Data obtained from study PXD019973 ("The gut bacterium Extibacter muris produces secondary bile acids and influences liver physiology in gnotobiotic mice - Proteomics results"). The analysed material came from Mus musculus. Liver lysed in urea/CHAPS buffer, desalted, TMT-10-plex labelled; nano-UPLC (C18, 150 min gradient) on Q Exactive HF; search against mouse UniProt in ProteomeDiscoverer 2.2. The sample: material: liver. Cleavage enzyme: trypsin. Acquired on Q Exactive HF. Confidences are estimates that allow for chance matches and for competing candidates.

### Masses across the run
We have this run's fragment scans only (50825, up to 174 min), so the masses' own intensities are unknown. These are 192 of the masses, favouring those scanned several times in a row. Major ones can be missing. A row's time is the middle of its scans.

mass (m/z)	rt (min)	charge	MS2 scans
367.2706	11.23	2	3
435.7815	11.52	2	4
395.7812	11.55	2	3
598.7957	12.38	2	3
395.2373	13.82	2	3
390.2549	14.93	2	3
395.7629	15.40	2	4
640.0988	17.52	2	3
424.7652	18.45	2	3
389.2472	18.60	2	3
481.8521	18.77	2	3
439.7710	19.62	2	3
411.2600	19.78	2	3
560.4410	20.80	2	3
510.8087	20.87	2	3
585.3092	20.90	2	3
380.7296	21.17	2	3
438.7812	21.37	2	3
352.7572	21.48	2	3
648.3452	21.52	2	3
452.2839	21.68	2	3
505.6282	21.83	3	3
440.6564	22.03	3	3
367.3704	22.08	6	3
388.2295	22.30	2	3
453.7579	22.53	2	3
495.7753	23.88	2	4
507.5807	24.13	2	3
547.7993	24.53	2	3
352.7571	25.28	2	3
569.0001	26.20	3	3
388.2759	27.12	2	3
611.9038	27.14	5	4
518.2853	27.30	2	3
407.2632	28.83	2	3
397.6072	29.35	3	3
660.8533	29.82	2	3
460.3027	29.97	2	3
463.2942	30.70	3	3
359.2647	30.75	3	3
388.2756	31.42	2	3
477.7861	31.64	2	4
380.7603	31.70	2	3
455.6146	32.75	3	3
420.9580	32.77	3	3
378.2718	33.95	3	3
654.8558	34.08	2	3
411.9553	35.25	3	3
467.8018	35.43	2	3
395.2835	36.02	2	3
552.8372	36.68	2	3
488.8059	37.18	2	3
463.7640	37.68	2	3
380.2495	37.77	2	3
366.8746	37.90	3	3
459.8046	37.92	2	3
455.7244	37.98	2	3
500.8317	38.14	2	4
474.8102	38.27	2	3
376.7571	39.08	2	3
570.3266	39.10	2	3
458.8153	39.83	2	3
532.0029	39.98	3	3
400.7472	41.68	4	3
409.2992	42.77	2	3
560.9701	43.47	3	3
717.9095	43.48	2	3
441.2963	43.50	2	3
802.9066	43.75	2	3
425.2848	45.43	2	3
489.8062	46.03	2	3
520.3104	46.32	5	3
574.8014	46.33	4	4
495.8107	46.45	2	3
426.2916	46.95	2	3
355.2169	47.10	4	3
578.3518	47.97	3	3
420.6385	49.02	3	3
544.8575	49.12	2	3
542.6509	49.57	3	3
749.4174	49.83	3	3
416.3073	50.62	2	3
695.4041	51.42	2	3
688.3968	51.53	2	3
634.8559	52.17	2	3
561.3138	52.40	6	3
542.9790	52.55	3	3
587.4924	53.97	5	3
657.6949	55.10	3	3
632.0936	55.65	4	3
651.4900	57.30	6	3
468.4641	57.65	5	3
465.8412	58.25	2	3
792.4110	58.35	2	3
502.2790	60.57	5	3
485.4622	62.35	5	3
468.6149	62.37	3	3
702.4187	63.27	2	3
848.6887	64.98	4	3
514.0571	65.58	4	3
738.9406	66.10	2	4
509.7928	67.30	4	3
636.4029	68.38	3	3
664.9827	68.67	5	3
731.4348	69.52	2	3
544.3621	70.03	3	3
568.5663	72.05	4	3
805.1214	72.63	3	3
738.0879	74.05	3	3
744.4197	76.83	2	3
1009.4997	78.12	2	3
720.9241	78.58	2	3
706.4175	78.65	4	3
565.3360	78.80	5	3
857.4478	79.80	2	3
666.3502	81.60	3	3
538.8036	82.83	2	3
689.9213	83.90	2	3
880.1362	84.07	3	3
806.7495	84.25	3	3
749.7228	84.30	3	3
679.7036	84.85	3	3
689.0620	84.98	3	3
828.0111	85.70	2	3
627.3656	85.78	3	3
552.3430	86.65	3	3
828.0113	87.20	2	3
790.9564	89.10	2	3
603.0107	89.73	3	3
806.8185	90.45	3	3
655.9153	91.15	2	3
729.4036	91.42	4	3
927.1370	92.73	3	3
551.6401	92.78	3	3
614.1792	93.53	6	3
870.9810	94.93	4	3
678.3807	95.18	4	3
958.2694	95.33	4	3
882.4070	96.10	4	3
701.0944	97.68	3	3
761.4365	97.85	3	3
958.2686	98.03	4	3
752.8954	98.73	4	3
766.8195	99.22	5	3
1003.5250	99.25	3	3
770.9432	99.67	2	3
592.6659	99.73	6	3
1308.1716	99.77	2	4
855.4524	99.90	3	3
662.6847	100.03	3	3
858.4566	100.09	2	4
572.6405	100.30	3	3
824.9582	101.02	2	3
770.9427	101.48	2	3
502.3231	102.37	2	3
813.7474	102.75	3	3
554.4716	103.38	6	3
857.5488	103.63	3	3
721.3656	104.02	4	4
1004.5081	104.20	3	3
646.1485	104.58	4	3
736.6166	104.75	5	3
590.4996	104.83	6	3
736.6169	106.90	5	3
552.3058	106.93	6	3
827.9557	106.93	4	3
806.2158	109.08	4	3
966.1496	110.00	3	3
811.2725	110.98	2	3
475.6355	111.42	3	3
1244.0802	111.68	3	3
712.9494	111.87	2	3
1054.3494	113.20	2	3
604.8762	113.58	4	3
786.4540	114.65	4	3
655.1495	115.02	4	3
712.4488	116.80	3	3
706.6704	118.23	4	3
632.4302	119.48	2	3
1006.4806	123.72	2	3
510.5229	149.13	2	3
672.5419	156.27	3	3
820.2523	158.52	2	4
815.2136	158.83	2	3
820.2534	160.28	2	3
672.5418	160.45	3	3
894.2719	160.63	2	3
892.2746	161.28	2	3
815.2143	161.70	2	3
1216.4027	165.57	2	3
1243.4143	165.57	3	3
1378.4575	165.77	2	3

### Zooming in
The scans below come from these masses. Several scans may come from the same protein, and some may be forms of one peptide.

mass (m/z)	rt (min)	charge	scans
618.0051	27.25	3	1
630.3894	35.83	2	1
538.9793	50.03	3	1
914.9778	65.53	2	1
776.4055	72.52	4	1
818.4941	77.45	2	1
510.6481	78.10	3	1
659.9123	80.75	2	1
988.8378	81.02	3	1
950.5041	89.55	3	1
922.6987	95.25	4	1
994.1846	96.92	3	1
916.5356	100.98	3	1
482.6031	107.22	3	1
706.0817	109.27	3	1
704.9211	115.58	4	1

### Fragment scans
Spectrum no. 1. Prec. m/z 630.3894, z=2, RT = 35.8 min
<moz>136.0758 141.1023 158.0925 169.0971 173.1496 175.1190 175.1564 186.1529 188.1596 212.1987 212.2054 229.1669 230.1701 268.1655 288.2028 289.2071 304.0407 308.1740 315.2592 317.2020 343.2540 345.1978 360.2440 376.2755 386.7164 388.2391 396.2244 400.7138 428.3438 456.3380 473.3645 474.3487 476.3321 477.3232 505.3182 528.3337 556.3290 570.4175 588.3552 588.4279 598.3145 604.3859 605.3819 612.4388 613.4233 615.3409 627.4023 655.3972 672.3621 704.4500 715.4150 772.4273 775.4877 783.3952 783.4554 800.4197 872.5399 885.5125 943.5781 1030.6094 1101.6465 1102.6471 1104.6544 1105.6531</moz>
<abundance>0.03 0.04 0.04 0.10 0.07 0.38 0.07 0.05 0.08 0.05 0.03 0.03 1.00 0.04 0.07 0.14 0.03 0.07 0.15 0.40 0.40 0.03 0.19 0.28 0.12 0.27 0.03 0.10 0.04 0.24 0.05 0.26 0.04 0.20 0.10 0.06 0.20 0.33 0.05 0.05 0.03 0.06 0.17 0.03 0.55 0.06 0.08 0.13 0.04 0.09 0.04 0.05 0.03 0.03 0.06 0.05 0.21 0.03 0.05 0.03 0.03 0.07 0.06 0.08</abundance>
Peak identities:
cleaved tag 230.1701
a2 360.2440
y1 376.2755
b2 388.2391
y2 477.3232
y4-17 588.3552
y4 605.3819
a5 627.4023
b5 655.3972
b7 783.4554
y7 872.5399
Proposed sequence: [TMT6plex]-GTIGPAGTK[TMT6plex]
Match confidence: probable, 95%

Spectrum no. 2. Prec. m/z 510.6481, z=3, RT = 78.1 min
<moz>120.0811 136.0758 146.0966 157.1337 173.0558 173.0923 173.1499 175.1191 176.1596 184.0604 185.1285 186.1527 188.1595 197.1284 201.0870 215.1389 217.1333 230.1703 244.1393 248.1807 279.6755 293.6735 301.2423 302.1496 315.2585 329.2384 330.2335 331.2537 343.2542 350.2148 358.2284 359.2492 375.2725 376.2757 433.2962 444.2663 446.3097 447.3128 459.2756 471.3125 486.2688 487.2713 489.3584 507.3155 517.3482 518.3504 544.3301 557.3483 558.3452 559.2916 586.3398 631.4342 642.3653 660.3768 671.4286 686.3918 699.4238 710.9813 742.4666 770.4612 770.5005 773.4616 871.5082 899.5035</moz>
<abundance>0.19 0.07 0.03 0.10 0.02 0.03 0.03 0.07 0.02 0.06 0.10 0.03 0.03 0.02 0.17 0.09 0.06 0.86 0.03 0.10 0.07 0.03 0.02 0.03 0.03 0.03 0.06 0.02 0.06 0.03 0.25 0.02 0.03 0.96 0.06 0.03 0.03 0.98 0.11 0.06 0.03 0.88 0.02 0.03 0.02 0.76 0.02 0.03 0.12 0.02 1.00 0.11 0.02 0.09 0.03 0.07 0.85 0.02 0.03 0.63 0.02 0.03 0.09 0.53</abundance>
Peak identities:
internal LA-28 157.1337
internal AE-28 173.0923
internal LA 185.1285
internal AE 201.0870
cleaved tag 230.1703
a1 330.2335
b1 358.2284
y1-17 359.2492
y1 376.2757
y2 447.3128
a2 459.2756
b2 487.2713
y3 518.3504
a3 558.3452
b3 586.3398
y4 631.4342
a4 671.4286
b4 699.4238
y5-18 742.4666
b5 770.4612
a6 871.5082
b6 899.5035
Proposed sequence: [TMT6plex]-QEVLAELAAK[TMT6plex]
Match confidence: confident, 99%

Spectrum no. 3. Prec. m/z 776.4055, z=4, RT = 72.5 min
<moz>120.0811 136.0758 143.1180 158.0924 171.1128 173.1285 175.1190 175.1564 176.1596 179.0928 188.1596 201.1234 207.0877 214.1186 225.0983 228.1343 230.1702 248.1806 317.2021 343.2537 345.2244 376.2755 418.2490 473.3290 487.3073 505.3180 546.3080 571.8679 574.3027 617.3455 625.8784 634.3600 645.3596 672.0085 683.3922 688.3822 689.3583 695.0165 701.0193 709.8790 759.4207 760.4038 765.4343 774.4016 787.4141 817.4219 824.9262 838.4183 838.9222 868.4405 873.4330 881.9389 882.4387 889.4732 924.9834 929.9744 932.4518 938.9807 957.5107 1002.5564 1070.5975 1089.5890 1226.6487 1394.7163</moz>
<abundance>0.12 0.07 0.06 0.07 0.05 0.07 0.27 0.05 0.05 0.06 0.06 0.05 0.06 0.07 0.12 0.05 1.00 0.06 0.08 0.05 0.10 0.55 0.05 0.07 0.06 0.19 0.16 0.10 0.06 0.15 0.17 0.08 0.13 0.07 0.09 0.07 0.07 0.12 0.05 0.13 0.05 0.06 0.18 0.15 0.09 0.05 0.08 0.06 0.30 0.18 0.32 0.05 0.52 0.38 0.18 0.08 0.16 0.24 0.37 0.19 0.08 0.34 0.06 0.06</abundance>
Peak identities:
internal AV-28 143.1180
y1-17 158.0924
internal AV 171.1128
internal SL-28 173.1285
y1 175.1190
internal SL 201.1234
internal HS-18 207.0877
internal HS 225.0983
cleaved tag 230.1702
b1 317.2021
y3 345.2244
b2 418.2490
internal K[TMT6plex]E 487.3073
b3 546.3080
b4 617.3455
b8^2+ 645.3596
b14^3+ 672.0085
b5 688.3822
y6 689.3583
b15^3+ 701.0193
b9^2+ 709.8790
b10^2+ 774.4016
b6 817.4219
b11^2+ 838.9222
b12-18^2+ 873.4330
b12^2+ 882.4387
y8 889.4732
b13-18^2+ 929.9744
b7 932.4518
b13^2+ 938.9807
y9 1002.5564
y10 1089.5890
y11 1226.6487
Proposed sequence: [TMT6plex]-STQAAEDK[TMT6plex]EEESLHSIISNTEAVR
Match confidence: confident, 99%

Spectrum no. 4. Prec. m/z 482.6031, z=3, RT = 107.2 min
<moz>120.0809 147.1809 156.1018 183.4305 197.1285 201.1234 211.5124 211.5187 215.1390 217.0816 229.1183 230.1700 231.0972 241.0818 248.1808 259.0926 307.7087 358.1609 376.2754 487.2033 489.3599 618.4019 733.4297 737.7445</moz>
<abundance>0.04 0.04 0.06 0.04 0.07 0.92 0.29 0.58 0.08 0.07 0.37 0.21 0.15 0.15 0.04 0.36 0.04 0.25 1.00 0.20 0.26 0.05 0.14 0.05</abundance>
Peak identities:
a2 201.1234
b2 229.1183
cleaved tag 230.1700
internal EE-28 231.0972
internal EE-18 241.0818
internal EE 259.0926
b3 358.1609
y1 376.2754
b4 487.2033
y2 489.3599
y3 618.4019
y4 733.4297
Proposed sequence: DIEEIIDELK[TMT6plex]
Match confidence: confident, 99%

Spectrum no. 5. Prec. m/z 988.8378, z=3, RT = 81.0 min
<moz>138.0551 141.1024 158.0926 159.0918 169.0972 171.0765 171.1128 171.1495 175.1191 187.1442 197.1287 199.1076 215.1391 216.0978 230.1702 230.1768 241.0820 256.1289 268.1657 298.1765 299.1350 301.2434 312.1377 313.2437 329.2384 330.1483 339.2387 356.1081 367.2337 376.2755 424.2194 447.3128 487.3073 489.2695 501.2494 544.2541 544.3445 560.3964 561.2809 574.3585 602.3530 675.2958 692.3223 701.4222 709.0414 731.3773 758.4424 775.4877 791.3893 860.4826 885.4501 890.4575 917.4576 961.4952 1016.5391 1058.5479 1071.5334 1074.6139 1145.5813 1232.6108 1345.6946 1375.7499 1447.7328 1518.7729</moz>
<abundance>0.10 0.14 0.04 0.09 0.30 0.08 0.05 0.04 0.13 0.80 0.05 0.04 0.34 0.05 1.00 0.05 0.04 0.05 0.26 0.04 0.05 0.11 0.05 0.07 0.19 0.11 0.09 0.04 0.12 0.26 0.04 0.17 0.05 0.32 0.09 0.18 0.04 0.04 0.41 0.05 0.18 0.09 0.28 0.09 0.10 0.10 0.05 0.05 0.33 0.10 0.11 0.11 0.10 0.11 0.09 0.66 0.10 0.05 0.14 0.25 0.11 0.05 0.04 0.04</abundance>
Peak identities:
internal PA-28 141.1024
y1-17 158.0926
Imm-W 159.0918
internal PA 169.0972
internal AV 171.1128
y1 175.1191
a2 187.1442
b2-18 197.1287
internal PT 199.1076
b2 215.1391
internal SQ 216.0978
cleaved tag 230.1702
internal SPA 256.1289
internal PAV 268.1657
b3-18 298.1765
internal MPT-18 312.1377
internal MPT 330.1483
internal PAVV 367.2337
internal K[TMT6plex]E 487.3073
y5-17 544.2541
internal WK[TMT6plex] 544.3445
y5 561.2809
y6-17 675.2958
y6 692.3223
internal K[TMT6plex]EED 731.3773
y7 791.3893
y8 890.4575
y23^3+ 917.4576
y9 961.4952
y10 1058.5479
b7 1074.6139
y11 1145.5813
y12 1232.6108
y13 1345.6946
b10 1447.7328
b11 1518.7729
Proposed sequence: TITSQWK[TMT6plex]EEDATLSSPAVVMPTMGR
Match confidence: confident, 99%

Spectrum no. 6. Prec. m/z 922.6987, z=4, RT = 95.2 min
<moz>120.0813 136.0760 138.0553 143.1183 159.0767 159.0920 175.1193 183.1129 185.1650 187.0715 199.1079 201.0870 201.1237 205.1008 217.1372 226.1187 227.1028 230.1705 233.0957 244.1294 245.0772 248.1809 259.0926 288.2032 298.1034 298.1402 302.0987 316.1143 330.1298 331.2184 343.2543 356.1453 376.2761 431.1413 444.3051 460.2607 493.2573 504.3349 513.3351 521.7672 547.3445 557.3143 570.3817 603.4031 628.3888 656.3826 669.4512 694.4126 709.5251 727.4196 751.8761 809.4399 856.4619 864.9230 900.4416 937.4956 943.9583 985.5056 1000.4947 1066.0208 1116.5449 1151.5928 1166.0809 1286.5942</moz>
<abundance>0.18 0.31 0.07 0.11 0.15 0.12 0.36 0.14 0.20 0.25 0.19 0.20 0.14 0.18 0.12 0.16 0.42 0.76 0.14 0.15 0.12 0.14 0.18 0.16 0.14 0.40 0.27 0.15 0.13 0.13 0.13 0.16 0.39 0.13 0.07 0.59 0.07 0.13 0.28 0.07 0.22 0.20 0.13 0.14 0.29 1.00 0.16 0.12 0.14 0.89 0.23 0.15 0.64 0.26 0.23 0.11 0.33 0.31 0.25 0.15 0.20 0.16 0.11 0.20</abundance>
Peak identities:
internal SA 159.0767
y1 175.1193
internal VT-18 183.1129
internal EG 187.0715
internal EP-28 199.1079
internal AE 201.0870
internal VT 201.1237
internal TM-28 205.1008
internal EP 227.1028
cleaved tag 230.1705
internal TM 233.0957
internal ED 245.0772
internal EE 259.0926
internal EEG-18 298.1034
internal APE 298.1402
internal GED 302.0987
internal EEG 316.1143
internal AEE 330.1298
b1 331.2184
internal EGED 431.1413
y3 444.3051
b2 460.2607
b3 557.3143
a4 628.3888
b4 656.3826
b5 727.4196
y12^2+ 751.8761
b6 856.4619
y14^2+ 864.9230
y15^2+ 900.4416
y16^2+ 943.9583
b7 985.5056
y17^2+ 1000.4947
y18^2+ 1066.0208
y19^2+ 1116.5449
y20^2+ 1166.0809
b10 1286.5942
Proposed sequence: [TMT6plex]-TEPVAEEGEDAVTMLSAPEALTEEEQEELRR
Match confidence: confident, 98%

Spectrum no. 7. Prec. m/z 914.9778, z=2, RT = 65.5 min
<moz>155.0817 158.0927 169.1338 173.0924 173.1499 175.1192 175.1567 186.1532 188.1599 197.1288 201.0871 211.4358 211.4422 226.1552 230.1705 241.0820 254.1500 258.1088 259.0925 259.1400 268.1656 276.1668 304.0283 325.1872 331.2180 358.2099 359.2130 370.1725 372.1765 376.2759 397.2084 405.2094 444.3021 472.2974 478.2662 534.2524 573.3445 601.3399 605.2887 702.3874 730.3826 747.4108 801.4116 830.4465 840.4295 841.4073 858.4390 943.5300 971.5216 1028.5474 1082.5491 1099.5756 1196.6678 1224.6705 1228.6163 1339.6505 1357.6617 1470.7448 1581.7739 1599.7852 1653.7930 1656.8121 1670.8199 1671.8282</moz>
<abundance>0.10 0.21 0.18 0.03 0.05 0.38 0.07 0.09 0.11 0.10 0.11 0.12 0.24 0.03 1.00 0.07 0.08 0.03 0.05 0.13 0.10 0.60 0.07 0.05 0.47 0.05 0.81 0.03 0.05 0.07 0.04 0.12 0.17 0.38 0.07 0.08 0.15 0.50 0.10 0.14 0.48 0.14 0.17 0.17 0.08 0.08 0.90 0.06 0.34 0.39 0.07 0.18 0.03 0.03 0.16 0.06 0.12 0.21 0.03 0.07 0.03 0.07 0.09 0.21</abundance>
Peak identities:
internal GP 155.0817
y1-17 158.0927
internal PV-28 169.1338
internal AE-28 173.0924
y1 175.1192
internal PV 197.1288
internal AE 201.0871
cleaved tag 230.1705
internal EE-18 241.0820
internal GPV 254.1500
internal EQ 258.1088
internal EE 259.0925
y2-17 259.1400
internal LGP 268.1656
y2 276.1668
internal GPVA 325.1872
a1 331.2180
b1 359.2130
internal LEE 372.1765
internal PVAE 397.2084
y3 405.2094
a2 444.3021
b2 472.2974
y4 534.2524
a3 573.3445
b3 601.3399
y5 605.2887
a4 702.3874
b4 730.3826
y7 801.4116
a5 830.4465
b5-18 840.4295
b5-17 841.4073
b5 858.4390
a6 943.5300
b6 971.5216
b7 1028.5474
y10-17 1082.5491
y10 1099.5756
a9 1196.6678
b9 1224.6705
y11 1228.6163
y12-18 1339.6505
y12 1357.6617
y13 1470.7448
Proposed sequence: [TMT6plex]-ELEEQLGPVAEETR
Match confidence: confident, 99%

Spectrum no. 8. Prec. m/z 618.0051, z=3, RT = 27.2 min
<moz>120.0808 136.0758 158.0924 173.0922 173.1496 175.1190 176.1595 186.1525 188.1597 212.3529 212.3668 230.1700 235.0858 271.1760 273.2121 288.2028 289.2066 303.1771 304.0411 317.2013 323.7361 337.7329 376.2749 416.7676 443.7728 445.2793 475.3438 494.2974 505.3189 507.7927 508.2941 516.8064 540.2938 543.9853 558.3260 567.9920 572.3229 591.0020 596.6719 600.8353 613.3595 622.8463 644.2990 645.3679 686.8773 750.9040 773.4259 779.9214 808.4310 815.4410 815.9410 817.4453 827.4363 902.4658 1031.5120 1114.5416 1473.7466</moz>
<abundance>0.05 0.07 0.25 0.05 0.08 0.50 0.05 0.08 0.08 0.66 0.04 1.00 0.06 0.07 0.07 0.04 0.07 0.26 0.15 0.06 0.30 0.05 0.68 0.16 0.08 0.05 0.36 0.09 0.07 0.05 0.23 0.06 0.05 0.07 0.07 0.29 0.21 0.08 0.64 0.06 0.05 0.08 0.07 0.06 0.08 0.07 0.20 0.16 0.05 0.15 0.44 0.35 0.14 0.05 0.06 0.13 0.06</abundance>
Peak identities:
y1-17 158.0924
y1 175.1190
cleaved tag 230.1700
y2-17 271.1760
y2 288.2028
a1 289.2066
b1 317.2013
b2^2+ 337.7329
b5^2+ 540.2938
precursor-64^3+ 596.6719
y5 645.3679
y6 773.4259
y7 902.4658
y8 1031.5120
y9-64 1114.5416
Proposed sequence: [TMT6plex]-SK[TMT6plex]M[Oxidation]EEQTQQIR
Match confidence: confident, 99%

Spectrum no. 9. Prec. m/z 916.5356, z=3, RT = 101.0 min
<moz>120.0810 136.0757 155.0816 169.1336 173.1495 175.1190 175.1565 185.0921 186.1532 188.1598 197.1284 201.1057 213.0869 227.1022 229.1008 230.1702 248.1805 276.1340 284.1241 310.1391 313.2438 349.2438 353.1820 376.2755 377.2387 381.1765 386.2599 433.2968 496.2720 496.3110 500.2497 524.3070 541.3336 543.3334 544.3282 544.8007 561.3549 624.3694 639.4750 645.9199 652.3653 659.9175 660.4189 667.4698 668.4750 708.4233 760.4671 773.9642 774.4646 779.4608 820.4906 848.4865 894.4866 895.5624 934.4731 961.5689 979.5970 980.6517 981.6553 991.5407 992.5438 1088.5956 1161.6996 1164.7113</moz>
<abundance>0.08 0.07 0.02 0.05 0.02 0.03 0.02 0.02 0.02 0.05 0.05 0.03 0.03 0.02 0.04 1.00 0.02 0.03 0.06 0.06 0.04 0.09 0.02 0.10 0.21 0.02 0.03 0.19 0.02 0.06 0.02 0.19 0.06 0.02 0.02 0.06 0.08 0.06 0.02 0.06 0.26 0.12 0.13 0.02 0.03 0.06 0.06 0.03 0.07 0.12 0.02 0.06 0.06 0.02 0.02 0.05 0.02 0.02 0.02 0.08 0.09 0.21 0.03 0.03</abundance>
Peak identities:
Imm-F 120.0810
internal PV-28 169.1336
internal PD-28 185.0921
internal PV 197.1284
internal PM-28 201.1057
internal PD 213.0869
internal PM 229.1008
cleaved tag 230.1702
internal FQ 276.1340
internal PDA 284.1241
internal PPD 310.1391
a1 349.2438
y1 376.2755
b1 377.2387
internal PPDA 381.1765
y2 433.2968
y7^2+ 496.2720
a2 496.3110
b2 524.3070
y3-17 544.3282
y8^2+ 544.8007
y3 561.3549
a3 624.3694
b3 652.3653
b7^2+ 659.9175
b7^2+ 13C 660.4189
internal PVLK[TMT6plex] 667.4698
y4 708.4233
b9^2+ 773.9642
y5 779.4608
a5 820.4906
b5 848.4865
y6 894.4866
internal PVLK[TMT6plex]PM 895.5624
b6 961.5689
y7 991.5407
y7 13C 992.5438
y8 1088.5956
Proposed sequence: [TMT6plex]-FFQPVLK[TMT6plex]PMLPPDAFQGK[TMT6plex]
Match confidence: confident, 99%

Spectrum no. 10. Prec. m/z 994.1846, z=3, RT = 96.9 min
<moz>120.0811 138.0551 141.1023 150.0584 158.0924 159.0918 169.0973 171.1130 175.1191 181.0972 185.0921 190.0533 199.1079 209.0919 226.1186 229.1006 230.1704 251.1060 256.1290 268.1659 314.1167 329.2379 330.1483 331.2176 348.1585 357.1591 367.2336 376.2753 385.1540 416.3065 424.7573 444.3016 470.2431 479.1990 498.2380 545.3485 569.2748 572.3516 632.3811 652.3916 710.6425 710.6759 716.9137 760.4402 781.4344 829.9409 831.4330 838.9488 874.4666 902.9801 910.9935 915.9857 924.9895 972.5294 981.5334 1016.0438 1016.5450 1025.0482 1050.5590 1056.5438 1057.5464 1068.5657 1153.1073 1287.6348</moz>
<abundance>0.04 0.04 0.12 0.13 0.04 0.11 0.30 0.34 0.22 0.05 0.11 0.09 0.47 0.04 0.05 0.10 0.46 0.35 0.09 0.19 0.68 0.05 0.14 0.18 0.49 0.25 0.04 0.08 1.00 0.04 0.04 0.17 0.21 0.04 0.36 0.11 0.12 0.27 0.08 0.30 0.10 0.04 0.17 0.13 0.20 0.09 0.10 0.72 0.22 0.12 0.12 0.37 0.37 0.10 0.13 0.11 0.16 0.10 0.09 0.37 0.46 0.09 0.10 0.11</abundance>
Peak identities:
internal PA-28 141.1023
y1 150.0584
Imm-W 159.0918
internal PA 169.0973
internal AV 171.1130
internal PT-18 181.0972
internal SP 185.0921
internal PT 199.1079
internal MP 229.1006
cleaved tag 230.1704
y2 251.1060
internal SPA 256.1290
internal PAV 268.1659
y3-18 330.1483
b1 331.2176
y3 348.1585
internal PAVV 367.2336
a2 416.3065
b2 444.3016
y4 479.1990
b3 545.3485
b4 632.3811
b7^2+ 652.3916
b8^2+ 716.9137
b5 760.4402
b9^2+ 781.4344
b10-18^2+ 829.9409
b10^2+ 838.9488
b11^2+ 874.4666
b12-18^2+ 915.9857
b12^2+ 924.9895
b13-18^2+ 972.5294
b13^2+ 981.5334
b14-18^2+ 1016.0438
b14-18^2+ 13C 1016.5450
b14^2+ 1025.0482
b15^2+ 1068.5657
Proposed sequence: [TMT6plex]-TITSQWK[TMT6plex]EEDATLSSPAVVMPTM
Match confidence: confident, 99%

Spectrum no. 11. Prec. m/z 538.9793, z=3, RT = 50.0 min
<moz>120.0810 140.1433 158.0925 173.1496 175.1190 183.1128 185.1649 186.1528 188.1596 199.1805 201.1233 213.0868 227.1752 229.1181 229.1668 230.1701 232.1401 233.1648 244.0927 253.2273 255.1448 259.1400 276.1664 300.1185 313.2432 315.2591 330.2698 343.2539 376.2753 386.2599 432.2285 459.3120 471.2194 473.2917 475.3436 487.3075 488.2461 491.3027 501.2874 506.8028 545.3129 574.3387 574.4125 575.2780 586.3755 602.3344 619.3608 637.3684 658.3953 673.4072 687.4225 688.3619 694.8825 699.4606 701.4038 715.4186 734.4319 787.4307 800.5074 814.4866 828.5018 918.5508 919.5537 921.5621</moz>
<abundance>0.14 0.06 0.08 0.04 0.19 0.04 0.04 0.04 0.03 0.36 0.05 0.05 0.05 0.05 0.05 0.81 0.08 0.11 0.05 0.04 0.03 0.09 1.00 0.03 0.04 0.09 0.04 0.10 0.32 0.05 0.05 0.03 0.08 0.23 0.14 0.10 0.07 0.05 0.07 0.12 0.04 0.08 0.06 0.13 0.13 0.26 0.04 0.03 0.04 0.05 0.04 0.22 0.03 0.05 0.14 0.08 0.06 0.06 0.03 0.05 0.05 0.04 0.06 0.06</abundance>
Peak identities:
y1-17 158.0925
y1 175.1190
a2 199.1805
b2 227.1752
cleaved tag 230.1701
y2-17 259.1400
y2 276.1664
internal SPD 300.1185
y4-17 471.2194
y4 488.2461
y11^3+ 501.2874
y5 575.2780
internal IDK[TMT6plex] 586.3755
internal DK[TMT6plex]E 602.3344
y9^2+ 637.3684
y6 688.3619
y10^2+ 694.8825
b4 699.4606
internal DK[TMT6plex]EV 701.4038
internal IDK[TMT6plex]E 715.4186
y7 787.4307
a5 800.5074
b5 828.5018
Proposed sequence: LIDK[TMT6plex]EVISPDTR
Match confidence: confident, 99%

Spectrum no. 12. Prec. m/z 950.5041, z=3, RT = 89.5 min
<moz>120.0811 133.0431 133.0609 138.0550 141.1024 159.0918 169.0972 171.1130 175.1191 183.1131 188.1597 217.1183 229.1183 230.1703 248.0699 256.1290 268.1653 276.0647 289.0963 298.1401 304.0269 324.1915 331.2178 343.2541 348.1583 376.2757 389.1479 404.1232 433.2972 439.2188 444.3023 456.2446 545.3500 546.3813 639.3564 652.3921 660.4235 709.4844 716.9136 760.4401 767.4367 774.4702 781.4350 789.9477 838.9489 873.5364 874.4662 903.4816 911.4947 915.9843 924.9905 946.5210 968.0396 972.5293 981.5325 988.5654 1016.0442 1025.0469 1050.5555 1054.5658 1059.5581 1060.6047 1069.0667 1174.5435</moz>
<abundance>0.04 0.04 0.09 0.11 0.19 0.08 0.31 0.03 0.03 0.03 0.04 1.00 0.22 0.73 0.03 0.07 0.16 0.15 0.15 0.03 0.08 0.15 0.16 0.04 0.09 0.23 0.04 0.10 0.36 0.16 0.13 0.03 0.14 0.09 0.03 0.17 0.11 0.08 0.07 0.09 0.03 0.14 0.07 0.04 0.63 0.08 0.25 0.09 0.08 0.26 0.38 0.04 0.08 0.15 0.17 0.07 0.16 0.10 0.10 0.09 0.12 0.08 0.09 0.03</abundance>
Relative to scan 10, the neutral mass is about 131.04 Da lighter. The peaks in common include that scan's b7^2+, b8^2+, b9^2+, b10^2+, b11^2+, b12^2+, b13^2+ and b14^2+. Moved by the same mass: scan 10's y3 to 217.1183 (y2 here), y4 to 348.1583 (y3 here).
Peak identities:
internal PA-28 141.1024
Imm-W 159.0918
internal PA 169.0972
internal AV 171.1130
y2 217.1183
cleaved tag 230.1703
internal SPA 256.1290
internal PAV 268.1653
b1 331.2178
y3 348.1583
b2 444.3023
b3 545.3500
b7^2+ 652.3921
b8^2+ 716.9136
b5 760.4401
b9^2+ 781.4350
b10^2+ 838.9489
b11^2+ 874.4662
b12-18^2+ 915.9843
b12^2+ 924.9905
b6 946.5210
b13-18^2+ 972.5293
b13^2+ 981.5325
b14-18^2+ 1016.0442
b14^2+ 1025.0469
b15-18^2+ 1059.5581
Proposed sequence: [TMT6plex]-TITSQWK[TMT6plex]EEDATLSSPAVVMPT
Match confidence: confident, 99%

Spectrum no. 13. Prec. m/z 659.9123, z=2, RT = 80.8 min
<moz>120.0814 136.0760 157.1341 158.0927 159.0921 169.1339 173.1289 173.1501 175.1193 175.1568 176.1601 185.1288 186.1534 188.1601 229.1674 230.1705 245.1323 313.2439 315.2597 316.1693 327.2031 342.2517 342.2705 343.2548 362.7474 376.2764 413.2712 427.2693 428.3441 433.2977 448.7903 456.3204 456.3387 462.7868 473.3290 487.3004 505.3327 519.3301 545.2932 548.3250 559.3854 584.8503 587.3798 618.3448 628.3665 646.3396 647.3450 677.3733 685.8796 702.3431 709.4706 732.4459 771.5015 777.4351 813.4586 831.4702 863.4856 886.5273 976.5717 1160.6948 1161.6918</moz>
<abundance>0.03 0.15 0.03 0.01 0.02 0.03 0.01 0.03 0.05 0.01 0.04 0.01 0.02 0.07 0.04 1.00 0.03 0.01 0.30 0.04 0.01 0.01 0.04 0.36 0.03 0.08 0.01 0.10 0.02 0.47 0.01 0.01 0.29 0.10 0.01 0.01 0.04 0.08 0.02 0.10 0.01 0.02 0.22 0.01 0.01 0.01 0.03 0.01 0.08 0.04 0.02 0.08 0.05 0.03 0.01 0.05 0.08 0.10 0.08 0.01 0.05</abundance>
Peak identities:
internal AI-28 157.1341
internal AI 185.1288
cleaved tag 230.1705
internal LM 245.1323
a1 315.2597
internal LMA 316.1693
b1 343.2548
y1 376.2764
a2 428.3441
y2 433.2977
b2 456.3387
y3 548.3250
a3 559.3854
b3 587.3798
y5 732.4459
b5 771.5015
y6 863.4856
b6 886.5273
y7 976.5717
Proposed sequence: [TMT6plex]-ILMAIN[Deamidated]GK[TMT6plex]
Match confidence: confident, 99%

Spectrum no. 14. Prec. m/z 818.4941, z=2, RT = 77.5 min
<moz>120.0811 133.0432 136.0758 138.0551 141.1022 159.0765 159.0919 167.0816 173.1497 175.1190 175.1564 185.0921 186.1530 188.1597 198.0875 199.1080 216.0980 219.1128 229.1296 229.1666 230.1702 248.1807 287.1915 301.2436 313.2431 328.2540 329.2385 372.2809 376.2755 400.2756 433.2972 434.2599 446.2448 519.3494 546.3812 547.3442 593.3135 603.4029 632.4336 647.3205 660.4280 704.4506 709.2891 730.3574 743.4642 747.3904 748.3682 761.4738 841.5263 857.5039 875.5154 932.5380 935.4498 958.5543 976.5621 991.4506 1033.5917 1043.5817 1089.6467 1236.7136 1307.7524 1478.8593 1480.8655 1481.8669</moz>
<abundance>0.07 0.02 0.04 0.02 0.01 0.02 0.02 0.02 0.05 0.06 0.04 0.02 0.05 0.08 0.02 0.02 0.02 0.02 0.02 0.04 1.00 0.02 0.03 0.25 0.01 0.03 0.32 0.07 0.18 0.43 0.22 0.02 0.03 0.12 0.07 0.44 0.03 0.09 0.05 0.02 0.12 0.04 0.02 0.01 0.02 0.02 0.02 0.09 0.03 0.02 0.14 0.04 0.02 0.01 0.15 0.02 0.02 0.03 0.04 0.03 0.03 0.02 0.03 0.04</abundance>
Peak identities:
Imm-F 120.0811
internal TG 159.0765
internal TGG-18 198.0875
internal TGG 216.0980
internal AF 219.1128
cleaved tag 230.1702
a1 301.2436
b1 329.2385
a2 372.2809
y1 376.2755
b2 400.2756
y2 433.2972
a3 519.3494
y3 546.3812
b3 547.3442
y4 603.4029
a4 632.4336
b4 660.4280
y5 704.4506
b5-18 743.4642
b5 761.4738
b7-18 857.5039
b7 875.5154
b8 932.5380
y9-18 958.5543
y9 976.5621
b9 1033.5917
y10 1089.6467
y11 1236.7136
y12 1307.7524
Proposed sequence: [TMT6plex]-VAFITGGGTGLGK[TMT6plex]
Match confidence: confident, 99%

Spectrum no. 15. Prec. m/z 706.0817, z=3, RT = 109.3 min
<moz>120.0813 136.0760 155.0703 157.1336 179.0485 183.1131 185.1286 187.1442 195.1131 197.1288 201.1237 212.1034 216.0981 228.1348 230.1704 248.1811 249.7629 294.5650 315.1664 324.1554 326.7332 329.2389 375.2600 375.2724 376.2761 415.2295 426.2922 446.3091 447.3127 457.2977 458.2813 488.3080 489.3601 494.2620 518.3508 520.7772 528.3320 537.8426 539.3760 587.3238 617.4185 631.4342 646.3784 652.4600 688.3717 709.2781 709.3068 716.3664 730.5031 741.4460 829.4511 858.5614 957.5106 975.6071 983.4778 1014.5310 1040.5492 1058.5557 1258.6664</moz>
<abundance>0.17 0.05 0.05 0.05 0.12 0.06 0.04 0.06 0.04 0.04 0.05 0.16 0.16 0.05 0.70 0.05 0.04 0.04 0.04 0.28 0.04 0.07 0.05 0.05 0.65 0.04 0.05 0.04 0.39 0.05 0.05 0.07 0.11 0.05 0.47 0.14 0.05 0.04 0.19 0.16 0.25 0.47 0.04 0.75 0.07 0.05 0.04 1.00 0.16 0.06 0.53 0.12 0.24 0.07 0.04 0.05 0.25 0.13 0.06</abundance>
Peak identities:
internal LA-28 157.1336
internal LS-18 183.1131
internal LA 185.1286
internal LS 201.1237
internal SQ 216.0981
internal QV 228.1348
cleaved tag 230.1704
internal SQV 315.1664
b1 329.2389
y1 376.2761
y2 447.3127
b2 458.2813
y3 518.3508
b3 587.3238
y4 631.4342
a4 688.3717
b4 716.3664
y5 730.5031
b5 829.4511
y6 858.5614
b6 957.5106
b7-18 1040.5492
b7 1058.5557
b9 1258.6664
Proposed sequence: [TMT6plex]-VEEEIQTLSQVLAAK[TMT6plex]
Match confidence: confident, 99%

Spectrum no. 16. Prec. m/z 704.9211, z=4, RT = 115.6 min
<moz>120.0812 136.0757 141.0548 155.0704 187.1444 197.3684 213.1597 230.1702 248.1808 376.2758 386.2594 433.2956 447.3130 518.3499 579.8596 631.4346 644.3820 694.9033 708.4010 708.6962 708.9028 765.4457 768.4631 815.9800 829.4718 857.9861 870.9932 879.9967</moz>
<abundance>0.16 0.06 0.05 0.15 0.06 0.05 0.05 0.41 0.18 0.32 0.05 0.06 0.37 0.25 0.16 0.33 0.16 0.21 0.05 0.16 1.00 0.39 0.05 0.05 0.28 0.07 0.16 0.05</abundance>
Relative to scan 15, this peptide measures about 700.43 Da heavier. The peaks in common include that scan's y1, y2, y3 and y4.
Peak identities:
internal VL 213.1597
cleaved tag 230.1702
y1 376.2758
y2 447.3130
y3 518.3499
b6^2+ 579.8596
y4 631.4346
b7^2+ 644.3820
b8^2+ 708.9028
b9^2+ 765.4457
b10^2+ 829.4718
b11-18^2+ 870.9932
b11^2+ 879.9967
Proposed sequence: [TMT6plex]-ELTK[TMT6plex]VEEEIQTLSQVLAAK[TMT6plex]
Match confidence: confident, 99%

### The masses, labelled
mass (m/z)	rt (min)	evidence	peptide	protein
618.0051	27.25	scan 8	[TMT6plex]-SK[TMT6plex]M[Oxidation]EEQTQQIR	Apoe
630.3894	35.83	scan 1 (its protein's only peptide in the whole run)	[TMT6plex]-GTIGPAGTK[TMT6plex]	Otol1 (rests on one peptide)
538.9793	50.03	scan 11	LIDK[TMT6plex]EVISPDTR	Cyb5r3
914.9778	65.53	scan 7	[TMT6plex]-ELEEQLGPVAEETR	Apoe
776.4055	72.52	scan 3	[TMT6plex]-STQAAEDK[TMT6plex]EEESLHSIISNTEAVR	Trap1
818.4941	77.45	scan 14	[TMT6plex]-VAFITGGGTGLGK[TMT6plex]	Decr1
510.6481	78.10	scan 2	[TMT6plex]-QEVLAELAAK[TMT6plex]	Gpt
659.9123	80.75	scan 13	[TMT6plex]-ILMAIN[Deamidated]GK[TMT6plex]	Pgrmc1
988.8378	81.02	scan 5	TITSQWK[TMT6plex]EEDATLSSPAVVMPTMGR	Aldh6a1
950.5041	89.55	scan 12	[TMT6plex]-TITSQWK[TMT6plex]EEDATLSSPAVVMPT	Aldh6a1
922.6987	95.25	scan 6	[TMT6plex]-TEPVAEEGEDAVTMLSAPEALTEEEQEELRR	Tpd52
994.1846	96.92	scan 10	[TMT6plex]-TITSQWK[TMT6plex]EEDATLSSPAVVMPTM	Aldh6a1
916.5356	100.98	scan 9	[TMT6plex]-FFQPVLK[TMT6plex]PMLPPDAFQGK[TMT6plex]	Decr1
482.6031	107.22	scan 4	DIEEIIDELK[TMT6plex]	Ndufv2
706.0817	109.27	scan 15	[TMT6plex]-VEEEIQTLSQVLAAK[TMT6plex]	Tpd52
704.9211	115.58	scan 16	[TMT6plex]-ELTK[TMT6plex]VEEEIQTLSQVLAAK[TMT6plex]	Tpd52

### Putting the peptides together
- Scans 5, 10 and 12: 3 peptides of Methylmalonate-semialdehyde/malonate-semialdehyde dehydrogenase [acylating], mitochondrial (Aldh6a1, Q9EQ20). These scans cover residues 511-535 of its 535 residues.
- Scans 6, 15 and 16: 3 peptides of Tumor protein D52 (Tpd52, Q62393). These scans cover residues 50-99 of its 224 residues.
- Scans 7 and 8: 2 peptides of Apolipoprotein E (Apoe, P08226). These scans cover residues 87-100 and 251-261 of its 311 residues.
- Scans 9 and 14: 2 peptides of 2,4-dienoyl-CoA reductase [(3E)-enoyl-CoA-producing], mitochondrial (Decr1, Q9CQ62). These scans cover residues 43-73 of its 335 residues.